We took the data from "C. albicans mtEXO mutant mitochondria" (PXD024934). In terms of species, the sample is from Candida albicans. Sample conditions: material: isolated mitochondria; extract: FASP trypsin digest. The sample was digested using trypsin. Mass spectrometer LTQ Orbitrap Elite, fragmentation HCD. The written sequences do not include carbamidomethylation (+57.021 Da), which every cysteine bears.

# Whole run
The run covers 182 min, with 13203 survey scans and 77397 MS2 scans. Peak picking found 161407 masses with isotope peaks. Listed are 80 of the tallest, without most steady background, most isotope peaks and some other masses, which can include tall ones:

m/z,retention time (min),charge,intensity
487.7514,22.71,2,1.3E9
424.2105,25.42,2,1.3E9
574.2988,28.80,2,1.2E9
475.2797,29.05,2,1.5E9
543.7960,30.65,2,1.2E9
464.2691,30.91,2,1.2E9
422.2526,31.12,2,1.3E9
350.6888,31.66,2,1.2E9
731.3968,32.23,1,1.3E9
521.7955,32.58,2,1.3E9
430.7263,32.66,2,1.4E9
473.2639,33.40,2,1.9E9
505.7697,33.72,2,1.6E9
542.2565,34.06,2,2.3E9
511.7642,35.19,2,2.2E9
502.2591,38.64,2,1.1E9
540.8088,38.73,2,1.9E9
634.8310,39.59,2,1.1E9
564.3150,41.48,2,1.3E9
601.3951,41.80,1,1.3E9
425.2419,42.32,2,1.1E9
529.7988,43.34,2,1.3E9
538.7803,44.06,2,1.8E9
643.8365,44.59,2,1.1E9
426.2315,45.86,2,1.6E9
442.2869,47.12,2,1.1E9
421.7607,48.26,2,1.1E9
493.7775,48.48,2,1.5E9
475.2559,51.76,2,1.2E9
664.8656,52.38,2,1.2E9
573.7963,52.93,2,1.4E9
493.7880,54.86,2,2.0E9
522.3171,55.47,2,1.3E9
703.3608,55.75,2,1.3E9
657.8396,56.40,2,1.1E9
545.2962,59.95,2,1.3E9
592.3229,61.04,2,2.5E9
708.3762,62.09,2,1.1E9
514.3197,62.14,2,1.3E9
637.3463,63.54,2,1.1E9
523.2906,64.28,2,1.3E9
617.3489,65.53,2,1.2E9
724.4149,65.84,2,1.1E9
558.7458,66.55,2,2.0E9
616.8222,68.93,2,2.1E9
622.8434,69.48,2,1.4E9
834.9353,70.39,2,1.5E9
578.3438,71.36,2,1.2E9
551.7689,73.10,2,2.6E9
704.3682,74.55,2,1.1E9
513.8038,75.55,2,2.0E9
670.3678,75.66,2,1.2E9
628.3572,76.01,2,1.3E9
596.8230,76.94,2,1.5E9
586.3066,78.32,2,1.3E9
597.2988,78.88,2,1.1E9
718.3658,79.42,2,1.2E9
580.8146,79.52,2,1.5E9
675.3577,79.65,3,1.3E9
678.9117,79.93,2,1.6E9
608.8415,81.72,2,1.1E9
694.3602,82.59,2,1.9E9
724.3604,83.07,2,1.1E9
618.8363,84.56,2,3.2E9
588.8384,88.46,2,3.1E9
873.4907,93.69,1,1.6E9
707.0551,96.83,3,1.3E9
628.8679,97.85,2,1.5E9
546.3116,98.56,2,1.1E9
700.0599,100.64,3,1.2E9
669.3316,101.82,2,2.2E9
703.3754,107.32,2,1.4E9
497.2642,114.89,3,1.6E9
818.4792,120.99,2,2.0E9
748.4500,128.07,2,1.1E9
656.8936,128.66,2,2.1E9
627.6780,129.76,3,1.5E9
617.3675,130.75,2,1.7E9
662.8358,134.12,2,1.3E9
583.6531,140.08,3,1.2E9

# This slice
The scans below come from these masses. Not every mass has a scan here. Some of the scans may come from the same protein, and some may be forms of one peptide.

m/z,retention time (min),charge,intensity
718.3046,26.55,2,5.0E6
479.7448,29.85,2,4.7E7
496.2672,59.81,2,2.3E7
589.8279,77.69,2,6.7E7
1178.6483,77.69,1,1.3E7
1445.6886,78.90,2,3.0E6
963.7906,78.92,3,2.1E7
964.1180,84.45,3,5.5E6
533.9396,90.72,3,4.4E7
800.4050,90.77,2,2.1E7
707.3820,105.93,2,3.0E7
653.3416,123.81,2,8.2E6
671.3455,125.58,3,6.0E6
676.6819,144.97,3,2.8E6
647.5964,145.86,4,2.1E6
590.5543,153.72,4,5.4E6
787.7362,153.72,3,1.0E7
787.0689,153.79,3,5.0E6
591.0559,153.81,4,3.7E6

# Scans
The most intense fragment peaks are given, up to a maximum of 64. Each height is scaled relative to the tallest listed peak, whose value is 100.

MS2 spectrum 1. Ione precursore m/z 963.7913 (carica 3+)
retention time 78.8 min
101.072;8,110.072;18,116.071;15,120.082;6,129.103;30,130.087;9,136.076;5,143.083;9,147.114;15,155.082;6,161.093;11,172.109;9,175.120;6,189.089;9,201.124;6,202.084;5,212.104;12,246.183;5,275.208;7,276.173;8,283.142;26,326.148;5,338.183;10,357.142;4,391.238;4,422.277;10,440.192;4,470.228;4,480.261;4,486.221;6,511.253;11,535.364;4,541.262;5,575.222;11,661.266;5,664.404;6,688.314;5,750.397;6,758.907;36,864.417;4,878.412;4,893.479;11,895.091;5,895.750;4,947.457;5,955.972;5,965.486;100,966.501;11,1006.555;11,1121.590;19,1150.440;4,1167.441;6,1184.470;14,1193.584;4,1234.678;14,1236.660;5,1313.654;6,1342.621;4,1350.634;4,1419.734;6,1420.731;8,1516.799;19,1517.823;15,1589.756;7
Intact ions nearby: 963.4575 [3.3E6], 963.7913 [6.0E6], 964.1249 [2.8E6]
Possible identities:
* STPNNNNNSNNSNPGQLDINDEIFKK picked at isotope +1 - 85%
* something else - 15%
Labelled peaks:
147.11 y1 +K
275.21 y2 +K
422.28 y3 +F
535.36 y4 +I
664.40 y5 +E
893.48 y7 +ND
1006.56 y8 +I
1121.59 y9 +D
1234.68 y10 +L
1419.73 y12 +GQ
1516.80 y13 +P
758.91 y13^2+
1350.63 y24^2+
189.09 b2 +ST
129.10 y1-H2O
130.09 y1-NH3
750.40 y13-NH3^2+
161.09 a2
283.14 internal PGQ
326.15 internal PNN
440.19 internal PNNN
511.25 internal PGQLD
101.07 Q immonium
120.08 F immonium
1420.73 y12 isotope

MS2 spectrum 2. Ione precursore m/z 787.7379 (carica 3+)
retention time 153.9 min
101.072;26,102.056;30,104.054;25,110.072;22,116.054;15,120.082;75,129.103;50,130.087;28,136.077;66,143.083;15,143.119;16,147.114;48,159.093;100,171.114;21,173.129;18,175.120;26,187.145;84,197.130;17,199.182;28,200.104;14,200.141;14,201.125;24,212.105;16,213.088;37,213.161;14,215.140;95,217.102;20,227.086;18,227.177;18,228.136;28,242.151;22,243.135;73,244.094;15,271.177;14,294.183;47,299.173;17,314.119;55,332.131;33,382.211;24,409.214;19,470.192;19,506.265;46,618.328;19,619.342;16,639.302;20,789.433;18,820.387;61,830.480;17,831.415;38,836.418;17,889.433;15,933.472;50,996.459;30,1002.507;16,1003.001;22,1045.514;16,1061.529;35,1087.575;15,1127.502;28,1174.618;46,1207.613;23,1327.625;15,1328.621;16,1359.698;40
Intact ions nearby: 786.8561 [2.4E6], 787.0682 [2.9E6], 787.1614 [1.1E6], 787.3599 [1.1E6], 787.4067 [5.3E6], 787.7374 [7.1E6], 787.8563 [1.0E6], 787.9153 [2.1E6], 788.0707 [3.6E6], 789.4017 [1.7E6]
Possible identities:
* ILGTPNEEIWPDVNYLPDFK picked at isotope +1 - 90%
Labelled peaks:
147.11 y1 +K
294.18 y2 +F
409.21 y3 +D
506.27 y4 +P
1207.61 y10
227.18 b2 +IL
129.10 y1-H2O
130.09 y1-NH3
836.42 b8-H2O
199.18 a2
470.19 internal PNEE
102.06 E immonium
120.08 F immonium
136.08 Y immonium
159.09 W immonium

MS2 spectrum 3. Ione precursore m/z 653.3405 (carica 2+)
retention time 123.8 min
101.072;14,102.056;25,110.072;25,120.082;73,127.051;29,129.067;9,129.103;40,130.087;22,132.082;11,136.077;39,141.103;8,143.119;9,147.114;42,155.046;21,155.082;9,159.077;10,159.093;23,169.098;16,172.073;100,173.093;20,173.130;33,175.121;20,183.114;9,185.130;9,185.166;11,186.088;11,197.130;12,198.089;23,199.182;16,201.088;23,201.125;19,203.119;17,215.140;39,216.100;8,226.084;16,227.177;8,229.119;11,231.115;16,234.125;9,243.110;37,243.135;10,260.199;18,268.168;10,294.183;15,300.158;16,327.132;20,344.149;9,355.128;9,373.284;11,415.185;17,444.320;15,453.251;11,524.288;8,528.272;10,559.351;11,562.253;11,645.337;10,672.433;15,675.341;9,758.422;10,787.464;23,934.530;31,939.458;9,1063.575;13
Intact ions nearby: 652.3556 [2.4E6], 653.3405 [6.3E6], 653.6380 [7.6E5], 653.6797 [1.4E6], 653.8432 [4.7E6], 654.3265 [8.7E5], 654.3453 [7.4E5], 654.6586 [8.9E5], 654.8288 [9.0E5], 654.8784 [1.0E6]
Possible identities:
* GNAEFDIDALIK - 99%
Labelled peaks:
147.11 y1 +K
260.20 y2 +I
373.28 y3 +L
444.32 y4 +A
559.35 y5 +D
672.43 y6 +I
787.46 y7 +D
934.53 y8 +F
1063.58 y9 +E
172.07 b2 +GN
243.11 b3 +A
129.10 y1-H2O
130.09 y1-NH3
155.05 b2-NH3
226.08 b3-NH3
355.13 b4-NH3
300.16 internal IDA
344.15 internal DID
415.19 internal DIDA
102.06 E immonium
120.08 F immonium

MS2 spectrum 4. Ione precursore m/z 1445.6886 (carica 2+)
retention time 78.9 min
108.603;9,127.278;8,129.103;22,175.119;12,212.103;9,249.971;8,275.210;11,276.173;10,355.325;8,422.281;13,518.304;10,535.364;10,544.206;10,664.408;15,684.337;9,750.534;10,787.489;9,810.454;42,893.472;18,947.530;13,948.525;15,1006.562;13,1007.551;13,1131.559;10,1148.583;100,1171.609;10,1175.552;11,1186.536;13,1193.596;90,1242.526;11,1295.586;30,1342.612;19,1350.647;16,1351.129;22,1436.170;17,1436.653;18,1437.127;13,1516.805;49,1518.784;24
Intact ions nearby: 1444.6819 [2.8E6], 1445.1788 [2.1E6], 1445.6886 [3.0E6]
Possible identities:
* STPNNNNNSNNSNPGQLDINDEIFKK picked at isotope +2 - 80%
* something else - 20%
Labelled peaks:
275.21 y2 +KK
422.28 y3 +F
535.36 y4 +I
664.41 y5 +E
893.47 y7 +ND
1006.56 y8 +I
1516.81 y13
1350.65 y24^2+
129.10 y1-H2O
1436.17 p-NH3^2+
518.30 internal EIFK

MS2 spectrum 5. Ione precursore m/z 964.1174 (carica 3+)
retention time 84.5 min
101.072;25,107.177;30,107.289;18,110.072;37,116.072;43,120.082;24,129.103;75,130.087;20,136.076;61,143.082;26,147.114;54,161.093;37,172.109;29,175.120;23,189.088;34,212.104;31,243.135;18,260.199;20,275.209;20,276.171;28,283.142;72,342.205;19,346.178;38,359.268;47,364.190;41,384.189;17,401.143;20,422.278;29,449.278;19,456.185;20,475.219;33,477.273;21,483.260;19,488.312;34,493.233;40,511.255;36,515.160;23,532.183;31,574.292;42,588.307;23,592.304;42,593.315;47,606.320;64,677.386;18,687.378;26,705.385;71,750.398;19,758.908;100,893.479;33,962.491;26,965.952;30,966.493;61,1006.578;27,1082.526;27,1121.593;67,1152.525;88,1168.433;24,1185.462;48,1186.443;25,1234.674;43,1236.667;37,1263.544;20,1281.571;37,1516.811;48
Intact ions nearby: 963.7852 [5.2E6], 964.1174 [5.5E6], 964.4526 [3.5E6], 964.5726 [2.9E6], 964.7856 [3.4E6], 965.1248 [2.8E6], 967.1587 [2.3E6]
Possible identities:
* STPNNNNNSNNSN(+0.98)PGQLDINDEIFKK picked at isotope +1 - 15%
* STPN(+0.98)NNNNSNNSNPGQLDINDEIFKK picked at isotope +1 - 10%
* STPNN(+0.98)NNNSNNSNPGQLDINDEIFKK picked at isotope +1 - 10%
* STPNNNNNSN(+0.98)NSNPGQLDINDEIFKK picked at isotope +1 - 10%
* something else - 55%
Labelled peaks for the first candidate:
147.11 y1 +K
275.21 y2 +K
422.28 y3 +F
893.48 y7
1121.59 y9 +DI
1234.67 y10 +L
1516.81 y13 +PGQ
758.91 y13^2+
189.09 b2 +ST
129.10 y1-H2O
130.09 y1-NH3
750.40 y13-NH3^2+
161.09 a2
283.14 internal PGQ
342.21 internal LDI
511.26 internal PGQLD
101.07 Q immonium
120.08 F immonium

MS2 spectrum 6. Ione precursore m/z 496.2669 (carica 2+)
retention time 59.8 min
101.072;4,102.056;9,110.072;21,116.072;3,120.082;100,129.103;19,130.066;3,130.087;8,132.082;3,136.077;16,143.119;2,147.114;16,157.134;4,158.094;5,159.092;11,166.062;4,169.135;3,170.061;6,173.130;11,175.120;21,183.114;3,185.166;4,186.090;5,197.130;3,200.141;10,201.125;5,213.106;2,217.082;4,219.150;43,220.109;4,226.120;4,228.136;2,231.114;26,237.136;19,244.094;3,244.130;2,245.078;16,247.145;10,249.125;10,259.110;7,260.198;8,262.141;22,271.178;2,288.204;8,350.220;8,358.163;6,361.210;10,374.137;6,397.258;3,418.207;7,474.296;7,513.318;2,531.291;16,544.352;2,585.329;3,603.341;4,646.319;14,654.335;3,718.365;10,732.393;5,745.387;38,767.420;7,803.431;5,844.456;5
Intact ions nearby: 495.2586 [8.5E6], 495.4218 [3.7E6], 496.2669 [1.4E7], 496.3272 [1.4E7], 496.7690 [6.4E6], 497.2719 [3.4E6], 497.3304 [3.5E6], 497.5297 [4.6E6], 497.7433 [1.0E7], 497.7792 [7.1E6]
Possible identities:
* FVVDNELR - 99%
Labelled peaks:
175.12 y1 +R
288.20 y2 +L
531.29 y4 +NE
646.32 y5 +D
745.39 y6 +V
844.46 y7 +V
247.15 b2 +FV
158.09 y1-NH3
271.18 y2-NH3
219.15 a2
244.09 internal NE
102.06 E immonium
120.08 F immonium

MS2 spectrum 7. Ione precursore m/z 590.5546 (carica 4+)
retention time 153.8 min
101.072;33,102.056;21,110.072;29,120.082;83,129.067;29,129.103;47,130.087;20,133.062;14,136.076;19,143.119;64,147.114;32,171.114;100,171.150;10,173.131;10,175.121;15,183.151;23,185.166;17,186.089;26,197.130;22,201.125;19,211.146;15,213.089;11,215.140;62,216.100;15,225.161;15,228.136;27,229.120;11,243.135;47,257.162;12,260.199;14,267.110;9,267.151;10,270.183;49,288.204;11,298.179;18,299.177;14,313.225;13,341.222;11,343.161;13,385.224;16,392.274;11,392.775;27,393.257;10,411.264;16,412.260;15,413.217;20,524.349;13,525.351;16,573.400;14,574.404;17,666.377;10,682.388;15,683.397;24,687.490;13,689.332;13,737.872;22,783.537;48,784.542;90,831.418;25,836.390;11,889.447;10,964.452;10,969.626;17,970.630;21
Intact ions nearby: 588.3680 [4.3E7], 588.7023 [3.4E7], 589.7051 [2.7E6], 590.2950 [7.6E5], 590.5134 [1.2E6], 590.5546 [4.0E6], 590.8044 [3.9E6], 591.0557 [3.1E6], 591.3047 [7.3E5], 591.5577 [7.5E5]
Possible identities:
* LELGGIDPTEELKQFFEHEK - 90%
Labelled peaks:
147.11 y1 +K
413.22 y3 +HE
689.33 y5 +FE
836.39 y6 +F
964.45 y7 +Q
831.42 y13^2+
243.14 b2 +LE
129.10 y1-H2O
130.09 y1-NH3
215.14 a2
228.14 internal LGG
341.22 internal LGGI
343.16 internal GGID
101.07 Q immonium
102.06 E immonium
110.07 H immonium
120.08 F immonium

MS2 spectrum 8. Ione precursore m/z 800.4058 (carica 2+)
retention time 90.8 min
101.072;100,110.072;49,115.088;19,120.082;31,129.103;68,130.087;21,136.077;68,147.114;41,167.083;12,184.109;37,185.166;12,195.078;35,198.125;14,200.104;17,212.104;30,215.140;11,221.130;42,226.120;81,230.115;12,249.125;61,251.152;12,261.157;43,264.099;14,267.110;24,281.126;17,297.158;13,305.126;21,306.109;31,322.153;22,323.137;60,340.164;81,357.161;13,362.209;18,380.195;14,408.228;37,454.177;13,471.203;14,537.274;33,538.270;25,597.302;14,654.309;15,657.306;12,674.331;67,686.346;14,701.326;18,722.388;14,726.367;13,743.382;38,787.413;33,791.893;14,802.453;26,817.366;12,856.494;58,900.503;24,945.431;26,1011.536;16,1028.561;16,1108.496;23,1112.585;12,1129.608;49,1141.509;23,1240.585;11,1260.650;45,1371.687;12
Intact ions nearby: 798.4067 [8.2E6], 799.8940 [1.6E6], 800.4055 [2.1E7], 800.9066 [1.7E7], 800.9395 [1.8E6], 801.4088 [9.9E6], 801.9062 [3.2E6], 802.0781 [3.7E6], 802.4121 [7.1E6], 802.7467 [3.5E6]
Possible identities:
* NPQMTQLLHEFNK - 99%
Labelled peaks:
147.11 y1 +K
261.16 y2 +N
408.23 y3 +F
537.27 y4 +E
674.33 y5 +H
787.41 y6 +L
900.50 y7 +L
1028.56 y8 +Q
1129.61 y9 +T
1260.65 y10 +M
743.38 y12^2+ +PQ
212.10 b2 +NP
340.16 b3 +Q
471.20 b4 +M
129.10 y1-H2O
130.09 y1-NH3
657.31 y5-NH3
1011.54 y8-NH3
1112.59 y9-NH3
1371.69 y11-NH3
686.35 y11-NH3^2+
195.08 b2-NH3
322.15 b3-H2O
323.14 b3-NH3
454.18 b4-NH3
184.11 a2
791.89 p-NH3^2+
198.13 internal PQ-CO
226.12 internal PQ
230.12 internal TQ
251.15 internal LH
267.11 internal HE
357.16 internal PQM
380.20 internal LHE
101.07 Q immonium
110.07 H immonium
120.08 F immonium

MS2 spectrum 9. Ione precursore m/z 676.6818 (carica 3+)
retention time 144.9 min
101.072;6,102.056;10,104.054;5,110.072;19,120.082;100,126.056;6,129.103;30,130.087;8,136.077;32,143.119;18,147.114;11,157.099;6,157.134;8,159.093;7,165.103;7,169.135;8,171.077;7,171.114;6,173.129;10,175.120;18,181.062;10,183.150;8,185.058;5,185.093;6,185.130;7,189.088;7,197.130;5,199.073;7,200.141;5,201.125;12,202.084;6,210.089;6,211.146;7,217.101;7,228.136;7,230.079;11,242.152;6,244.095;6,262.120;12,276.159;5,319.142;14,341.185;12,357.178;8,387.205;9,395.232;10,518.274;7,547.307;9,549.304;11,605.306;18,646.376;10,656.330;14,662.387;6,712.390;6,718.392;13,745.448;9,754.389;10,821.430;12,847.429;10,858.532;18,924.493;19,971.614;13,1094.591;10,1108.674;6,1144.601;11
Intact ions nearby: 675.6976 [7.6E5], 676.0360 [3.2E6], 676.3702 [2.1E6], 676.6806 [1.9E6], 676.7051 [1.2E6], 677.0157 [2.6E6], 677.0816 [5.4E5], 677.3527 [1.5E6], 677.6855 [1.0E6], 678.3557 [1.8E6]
Possible identities:
* ESGISMDEAHLLVVMLQR - 99%
Labelled peaks:
175.12 y1 +R
547.31 y4 +MLQ
646.38 y5 +V
745.45 y6 +V
858.53 y7 +L
971.61 y8 +L
1108.67 y9 +H
712.39 y12^2+ +DEA
821.43 y14^2+ +SM
199.07 b2-H2O
102.06 a1
189.09 a2
101.07 Q immonium
104.05 M immonium
110.07 H immonium

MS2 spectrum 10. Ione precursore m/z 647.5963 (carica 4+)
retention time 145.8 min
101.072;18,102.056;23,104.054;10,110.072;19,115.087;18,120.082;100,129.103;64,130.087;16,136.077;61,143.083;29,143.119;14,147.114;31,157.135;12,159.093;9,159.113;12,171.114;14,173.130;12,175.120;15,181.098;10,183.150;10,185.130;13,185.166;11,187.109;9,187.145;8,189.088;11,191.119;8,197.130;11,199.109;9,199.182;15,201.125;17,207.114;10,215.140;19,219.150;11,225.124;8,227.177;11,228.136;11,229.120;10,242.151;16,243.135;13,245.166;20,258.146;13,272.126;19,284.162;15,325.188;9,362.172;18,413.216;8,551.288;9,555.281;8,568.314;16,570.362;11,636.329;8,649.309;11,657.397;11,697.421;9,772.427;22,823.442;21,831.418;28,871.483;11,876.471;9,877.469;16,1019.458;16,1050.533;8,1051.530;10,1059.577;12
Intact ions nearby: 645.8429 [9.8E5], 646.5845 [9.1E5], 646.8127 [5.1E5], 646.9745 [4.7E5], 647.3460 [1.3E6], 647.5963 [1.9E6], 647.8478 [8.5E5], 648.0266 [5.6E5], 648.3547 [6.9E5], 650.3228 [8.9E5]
Possible identities:
* VKLELGGIDPTEELKQFFEHEK picked at isotope +1 - 50%
* something else - 50%
Labelled peaks:
147.11 y1 +K
413.22 y3 +HE
207.11 y3^2+
831.42 y13^2+
697.42 b7
129.10 y1-H2O
130.09 y1-NH3
258.15 y2-H2O
1050.53 y18-NH3^2+
228.14 internal LGG
101.07 Q immonium
102.06 E immonium
110.07 H immonium
120.08 F immonium

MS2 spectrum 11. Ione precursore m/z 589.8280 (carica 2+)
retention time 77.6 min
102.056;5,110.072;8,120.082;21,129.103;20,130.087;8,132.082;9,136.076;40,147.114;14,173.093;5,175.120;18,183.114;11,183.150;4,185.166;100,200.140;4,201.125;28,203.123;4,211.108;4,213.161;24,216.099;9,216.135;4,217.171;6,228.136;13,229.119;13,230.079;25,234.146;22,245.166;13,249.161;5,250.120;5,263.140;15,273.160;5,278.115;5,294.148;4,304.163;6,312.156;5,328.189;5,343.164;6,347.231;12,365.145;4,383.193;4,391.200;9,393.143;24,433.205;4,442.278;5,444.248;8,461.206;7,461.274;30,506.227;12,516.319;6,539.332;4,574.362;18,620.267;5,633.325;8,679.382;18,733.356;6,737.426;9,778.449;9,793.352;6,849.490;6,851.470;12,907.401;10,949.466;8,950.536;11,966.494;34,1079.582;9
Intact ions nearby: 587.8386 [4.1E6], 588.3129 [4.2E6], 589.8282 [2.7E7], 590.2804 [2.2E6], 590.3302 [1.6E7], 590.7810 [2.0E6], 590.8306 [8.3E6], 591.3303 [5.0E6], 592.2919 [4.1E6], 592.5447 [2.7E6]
Possible identities:
* VLDNYINLSK - 99%
Labelled peaks:
147.11 y1 +K
234.15 y2 +S
347.23 y3 +L
461.27 y4 +N
574.36 y5 +I
737.43 y6 +Y
851.47 y7 +N
966.49 y8 +D
1079.58 y9 +L
213.16 b2 +VL
328.19 b3 +D
129.10 y1-H2O
130.09 y1-NH3
216.14 y2-H2O
444.25 y4-NH3
949.47 y8-NH3
185.17 a2
183.11 internal LS-H2O
200.14 internal IN-CO
201.13 internal LS
228.14 internal IN
229.12 internal LD
230.08 internal DN
250.12 internal NY-CO
278.12 internal NY
343.16 internal LDN
391.20 internal NYI
393.14 internal DNY
506.23 internal LDNY
136.08 Y immonium

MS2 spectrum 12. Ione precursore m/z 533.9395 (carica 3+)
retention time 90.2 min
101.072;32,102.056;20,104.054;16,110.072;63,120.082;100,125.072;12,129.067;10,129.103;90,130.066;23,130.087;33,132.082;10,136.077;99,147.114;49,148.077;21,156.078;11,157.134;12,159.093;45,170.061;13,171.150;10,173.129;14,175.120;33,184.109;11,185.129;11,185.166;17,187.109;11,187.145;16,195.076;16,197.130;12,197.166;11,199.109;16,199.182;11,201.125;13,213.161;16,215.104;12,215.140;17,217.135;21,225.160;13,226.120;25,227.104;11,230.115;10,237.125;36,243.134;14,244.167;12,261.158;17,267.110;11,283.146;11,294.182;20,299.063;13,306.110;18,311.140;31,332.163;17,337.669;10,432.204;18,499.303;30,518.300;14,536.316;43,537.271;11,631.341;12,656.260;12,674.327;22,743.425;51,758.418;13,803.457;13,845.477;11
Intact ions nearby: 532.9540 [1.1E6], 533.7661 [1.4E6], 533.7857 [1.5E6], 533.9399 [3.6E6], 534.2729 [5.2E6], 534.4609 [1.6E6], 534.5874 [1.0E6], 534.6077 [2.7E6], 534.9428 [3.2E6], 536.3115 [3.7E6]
The same neutral mass as scan 8, in a different charge state. Recurring here: that scan's y1, y2, y4 and y5.
Possible identities:
* NPQMTQLLHEFNK - 90%
Labelled peaks:
147.11 y1 +K
261.16 y2 +N
537.27 y4 +EF
674.33 y5 +H
337.67 y5^2+
129.10 y1-H2O
130.09 y1-NH3
195.08 b2-NH3
184.11 a2
101.07 Q immonium
102.06 E immonium
104.05 M immonium
110.07 H immonium
120.08 F immonium

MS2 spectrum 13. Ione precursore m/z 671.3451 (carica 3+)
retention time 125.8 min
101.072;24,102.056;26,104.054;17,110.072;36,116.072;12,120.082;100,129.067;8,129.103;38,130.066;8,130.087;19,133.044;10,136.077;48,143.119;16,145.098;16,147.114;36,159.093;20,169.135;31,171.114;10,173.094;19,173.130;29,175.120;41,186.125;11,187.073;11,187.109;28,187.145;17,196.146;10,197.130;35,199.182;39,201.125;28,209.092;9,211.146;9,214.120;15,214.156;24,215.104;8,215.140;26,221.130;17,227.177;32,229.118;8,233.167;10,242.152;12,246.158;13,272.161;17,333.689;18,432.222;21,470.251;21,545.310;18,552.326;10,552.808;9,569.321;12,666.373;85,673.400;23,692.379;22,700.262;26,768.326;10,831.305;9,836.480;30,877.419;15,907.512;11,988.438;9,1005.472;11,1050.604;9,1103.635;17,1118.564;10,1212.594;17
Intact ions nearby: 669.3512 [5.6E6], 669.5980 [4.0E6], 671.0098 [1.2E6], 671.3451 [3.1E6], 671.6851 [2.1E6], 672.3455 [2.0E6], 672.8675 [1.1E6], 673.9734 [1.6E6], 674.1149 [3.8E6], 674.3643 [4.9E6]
Possible identities:
* QPDDNFMITLGLPVGTHR picked at isotope +1 - 90%
Labelled peaks:
175.12 y1 +R
470.25 y4 +GTH
569.32 y5 +V
666.37 y6 +P
333.69 y6^2+
836.48 y8 +GL
1050.60 y10 +TL
209.09 b2-NH3
700.26 b6-NH3
831.31 b7-NH3
101.07 a1
272.16 internal TLG
104.05 M immonium
110.07 H immonium
120.08 F immonium

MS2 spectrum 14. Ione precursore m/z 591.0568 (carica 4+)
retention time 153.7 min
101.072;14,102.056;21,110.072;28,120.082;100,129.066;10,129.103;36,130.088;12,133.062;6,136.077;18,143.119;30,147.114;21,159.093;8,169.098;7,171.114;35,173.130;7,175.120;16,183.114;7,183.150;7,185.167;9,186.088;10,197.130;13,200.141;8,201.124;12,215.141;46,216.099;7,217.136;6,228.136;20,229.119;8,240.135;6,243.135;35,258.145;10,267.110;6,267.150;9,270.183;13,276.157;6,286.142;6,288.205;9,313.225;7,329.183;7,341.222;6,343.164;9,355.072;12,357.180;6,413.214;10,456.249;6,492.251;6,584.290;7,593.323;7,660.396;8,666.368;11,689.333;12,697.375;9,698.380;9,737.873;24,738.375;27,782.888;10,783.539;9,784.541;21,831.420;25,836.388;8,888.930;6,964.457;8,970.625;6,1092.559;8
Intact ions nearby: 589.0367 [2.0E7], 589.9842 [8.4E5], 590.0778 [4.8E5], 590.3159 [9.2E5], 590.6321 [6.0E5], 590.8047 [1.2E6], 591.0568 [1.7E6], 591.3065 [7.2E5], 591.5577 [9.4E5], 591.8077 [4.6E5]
Possible identities:
* LELGGIDPTEELKQFFEHEK picked at isotope +2 - 99%
Labelled peaks:
147.11 y1 +K
276.16 y2 +E
413.21 y3 +H
689.33 y5 +FE
836.39 y6 +F
964.46 y7 +Q
1092.56 y8 +K
782.89 y12^2+
831.42 y13^2+ +P
888.93 y14^2+ +D
243.14 b2 +LE
698.38 b7
738.38 b19^3+
129.10 y1-H2O
130.09 y1-NH3
258.15 y2-H2O
215.14 a2
143.12 internal LG-CO
171.11 internal LG
201.12 internal ID-CO
228.14 internal LGG
229.12 internal ID
267.11 internal EH
286.14 internal GID
341.22 internal LGGI
343.16 internal GGID
357.18 internal ELGG
101.07 Q immonium
102.06 E immonium
110.07 H immonium
120.08 F immonium

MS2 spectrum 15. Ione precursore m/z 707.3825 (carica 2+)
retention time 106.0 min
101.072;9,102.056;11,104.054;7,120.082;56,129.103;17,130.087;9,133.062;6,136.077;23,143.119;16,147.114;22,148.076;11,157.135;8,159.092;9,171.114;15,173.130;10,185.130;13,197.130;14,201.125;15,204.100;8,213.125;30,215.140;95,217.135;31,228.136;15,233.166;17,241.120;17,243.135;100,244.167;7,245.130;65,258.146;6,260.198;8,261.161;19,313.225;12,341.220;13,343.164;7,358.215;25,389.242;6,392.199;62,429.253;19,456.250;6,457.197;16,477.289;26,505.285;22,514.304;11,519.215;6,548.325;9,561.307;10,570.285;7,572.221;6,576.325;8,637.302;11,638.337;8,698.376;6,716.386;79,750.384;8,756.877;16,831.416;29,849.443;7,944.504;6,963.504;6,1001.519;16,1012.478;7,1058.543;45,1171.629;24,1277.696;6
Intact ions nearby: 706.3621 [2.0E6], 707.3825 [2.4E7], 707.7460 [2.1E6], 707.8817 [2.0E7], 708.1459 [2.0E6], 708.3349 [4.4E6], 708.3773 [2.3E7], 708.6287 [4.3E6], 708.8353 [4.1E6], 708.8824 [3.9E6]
Possible identities:
* LELGGIDPTEELK - 99%
Labelled peaks:
147.11 y1 +K
260.20 y2 +L
389.24 y3 +E
716.39 y6 +PTE
831.42 y7 +D
944.50 y8 +I
1001.52 y9 +G
1058.54 y10 +G
1171.63 y11 +L
243.14 b2 +LE
698.38 b7
129.10 y1-H2O
130.09 y1-NH3
215.14 a2
228.14 internal LGG
341.22 internal LGGI
343.16 internal GGID
457.20 internal PTEE
570.29 internal PTEEL
102.06 E immonium

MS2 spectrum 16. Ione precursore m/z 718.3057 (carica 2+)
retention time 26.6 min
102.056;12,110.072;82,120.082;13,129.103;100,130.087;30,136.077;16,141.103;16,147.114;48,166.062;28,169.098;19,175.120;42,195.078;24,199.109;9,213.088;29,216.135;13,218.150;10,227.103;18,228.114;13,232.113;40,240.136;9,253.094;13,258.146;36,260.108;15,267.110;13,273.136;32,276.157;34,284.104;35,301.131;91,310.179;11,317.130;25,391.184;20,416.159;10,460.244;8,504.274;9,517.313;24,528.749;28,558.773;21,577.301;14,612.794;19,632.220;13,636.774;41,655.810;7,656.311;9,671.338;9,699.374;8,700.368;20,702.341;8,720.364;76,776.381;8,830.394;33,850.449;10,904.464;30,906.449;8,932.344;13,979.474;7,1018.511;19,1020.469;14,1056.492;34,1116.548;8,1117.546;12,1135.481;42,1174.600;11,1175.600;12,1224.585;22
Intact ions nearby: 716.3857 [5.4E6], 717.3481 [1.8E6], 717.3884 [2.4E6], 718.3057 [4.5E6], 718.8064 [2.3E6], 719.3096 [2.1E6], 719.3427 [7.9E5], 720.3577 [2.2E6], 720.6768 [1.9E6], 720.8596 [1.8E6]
Possible identities:
* YHDDESNALDEK - 99%
Labelled peaks:
147.11 y1 +K
276.16 y2 +E
391.18 y3 +D
504.27 y4 +L
776.38 y7 +SNA
1135.48 y10 +DDE
636.77 y11^2+ +H
301.13 b2 +YH
416.16 b3 +D
932.34 b8
129.10 y1-H2O
130.09 y1-NH3
258.15 y2-H2O
671.34 y6-H2O
273.14 a2
102.06 E immonium
110.07 H immonium
136.08 Y immonium

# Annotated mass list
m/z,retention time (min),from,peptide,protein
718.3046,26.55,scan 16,YHDDESNALDEK,KIS1
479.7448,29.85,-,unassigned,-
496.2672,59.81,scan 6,FVVDNELR,KIS1
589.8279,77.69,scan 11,VLDNYINLSK,"Protein ATP11, mitochondrial (A0A1D8PQT7)"
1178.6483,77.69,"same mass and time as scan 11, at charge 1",VLDNYINLSK,"Protein ATP11, mitochondrial (A0A1D8PQT7)"
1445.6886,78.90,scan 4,STPNNNNNSNNSNPGQLDINDEIFKK picked at isotope +2 (uncertain),"Protein ATP11, mitochondrial (A0A1D8PQT7), if the peptide is right"
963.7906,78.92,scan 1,STPNNNNNSNNSNPGQLDINDEIFKK picked at isotope +1,"Protein ATP11, mitochondrial (A0A1D8PQT7)"
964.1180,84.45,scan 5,STPNNNNNSNNSN(+0.98)PGQLDINDEIFKK picked at isotope +1 (only a guess),"Protein ATP11, mitochondrial (A0A1D8PQT7), if the peptide is right"
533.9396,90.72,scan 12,NPQMTQLLHEFNK,"Protein ATP11, mitochondrial (A0A1D8PQT7)"
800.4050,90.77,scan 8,NPQMTQLLHEFNK,"Protein ATP11, mitochondrial (A0A1D8PQT7)"
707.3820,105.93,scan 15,LELGGIDPTEELK,"Protein ATP11, mitochondrial (A0A1D8PQT7)"
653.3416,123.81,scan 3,GNAEFDIDALIK,"Protein ATP11, mitochondrial (A0A1D8PQT7)"
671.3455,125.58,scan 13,QPDDNFMITLGLPVGTHR picked at isotope +1,KIS1
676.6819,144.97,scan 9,ESGISMDEAHLLVVMLQR,"Protein ATP11, mitochondrial (A0A1D8PQT7)"
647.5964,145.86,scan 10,VKLELGGIDPTEELKQFFEHEK picked at isotope +1 (uncertain),"Protein ATP11, mitochondrial (A0A1D8PQT7), if the peptide is right"
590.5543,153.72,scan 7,LELGGIDPTEELKQFFEHEK,"Protein ATP11, mitochondrial (A0A1D8PQT7)"
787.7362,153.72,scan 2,ILGTPNEEIWPDVNYLPDFK picked at isotope +1,CDC28
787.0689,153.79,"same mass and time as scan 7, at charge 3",LELGGIDPTEELKQFFEHEK,"Protein ATP11, mitochondrial (A0A1D8PQT7)"
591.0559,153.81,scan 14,LELGGIDPTEELKQFFEHEK picked at isotope +2,"Protein ATP11, mitochondrial (A0A1D8PQT7)"

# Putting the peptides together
- Scans 1, 3, 7, 8, 9, 11, 12, 14 and 15: 7 peptides of Protein ATP11, mitochondrial (CAALFM_C701350CA, A0A1D8PQT7). These scans cover residues 32-57, 89-108, 140-149, 267-284 and 290-314 of its 319 residues. Scans 4, 5 and 10 may belong here too.
- Scans 6, 13 and 16: 3 peptides of Kis1p (KIS1, Q59X47). These scans cover residues 158-175, 178-185 and 278-289 of its 412 residues.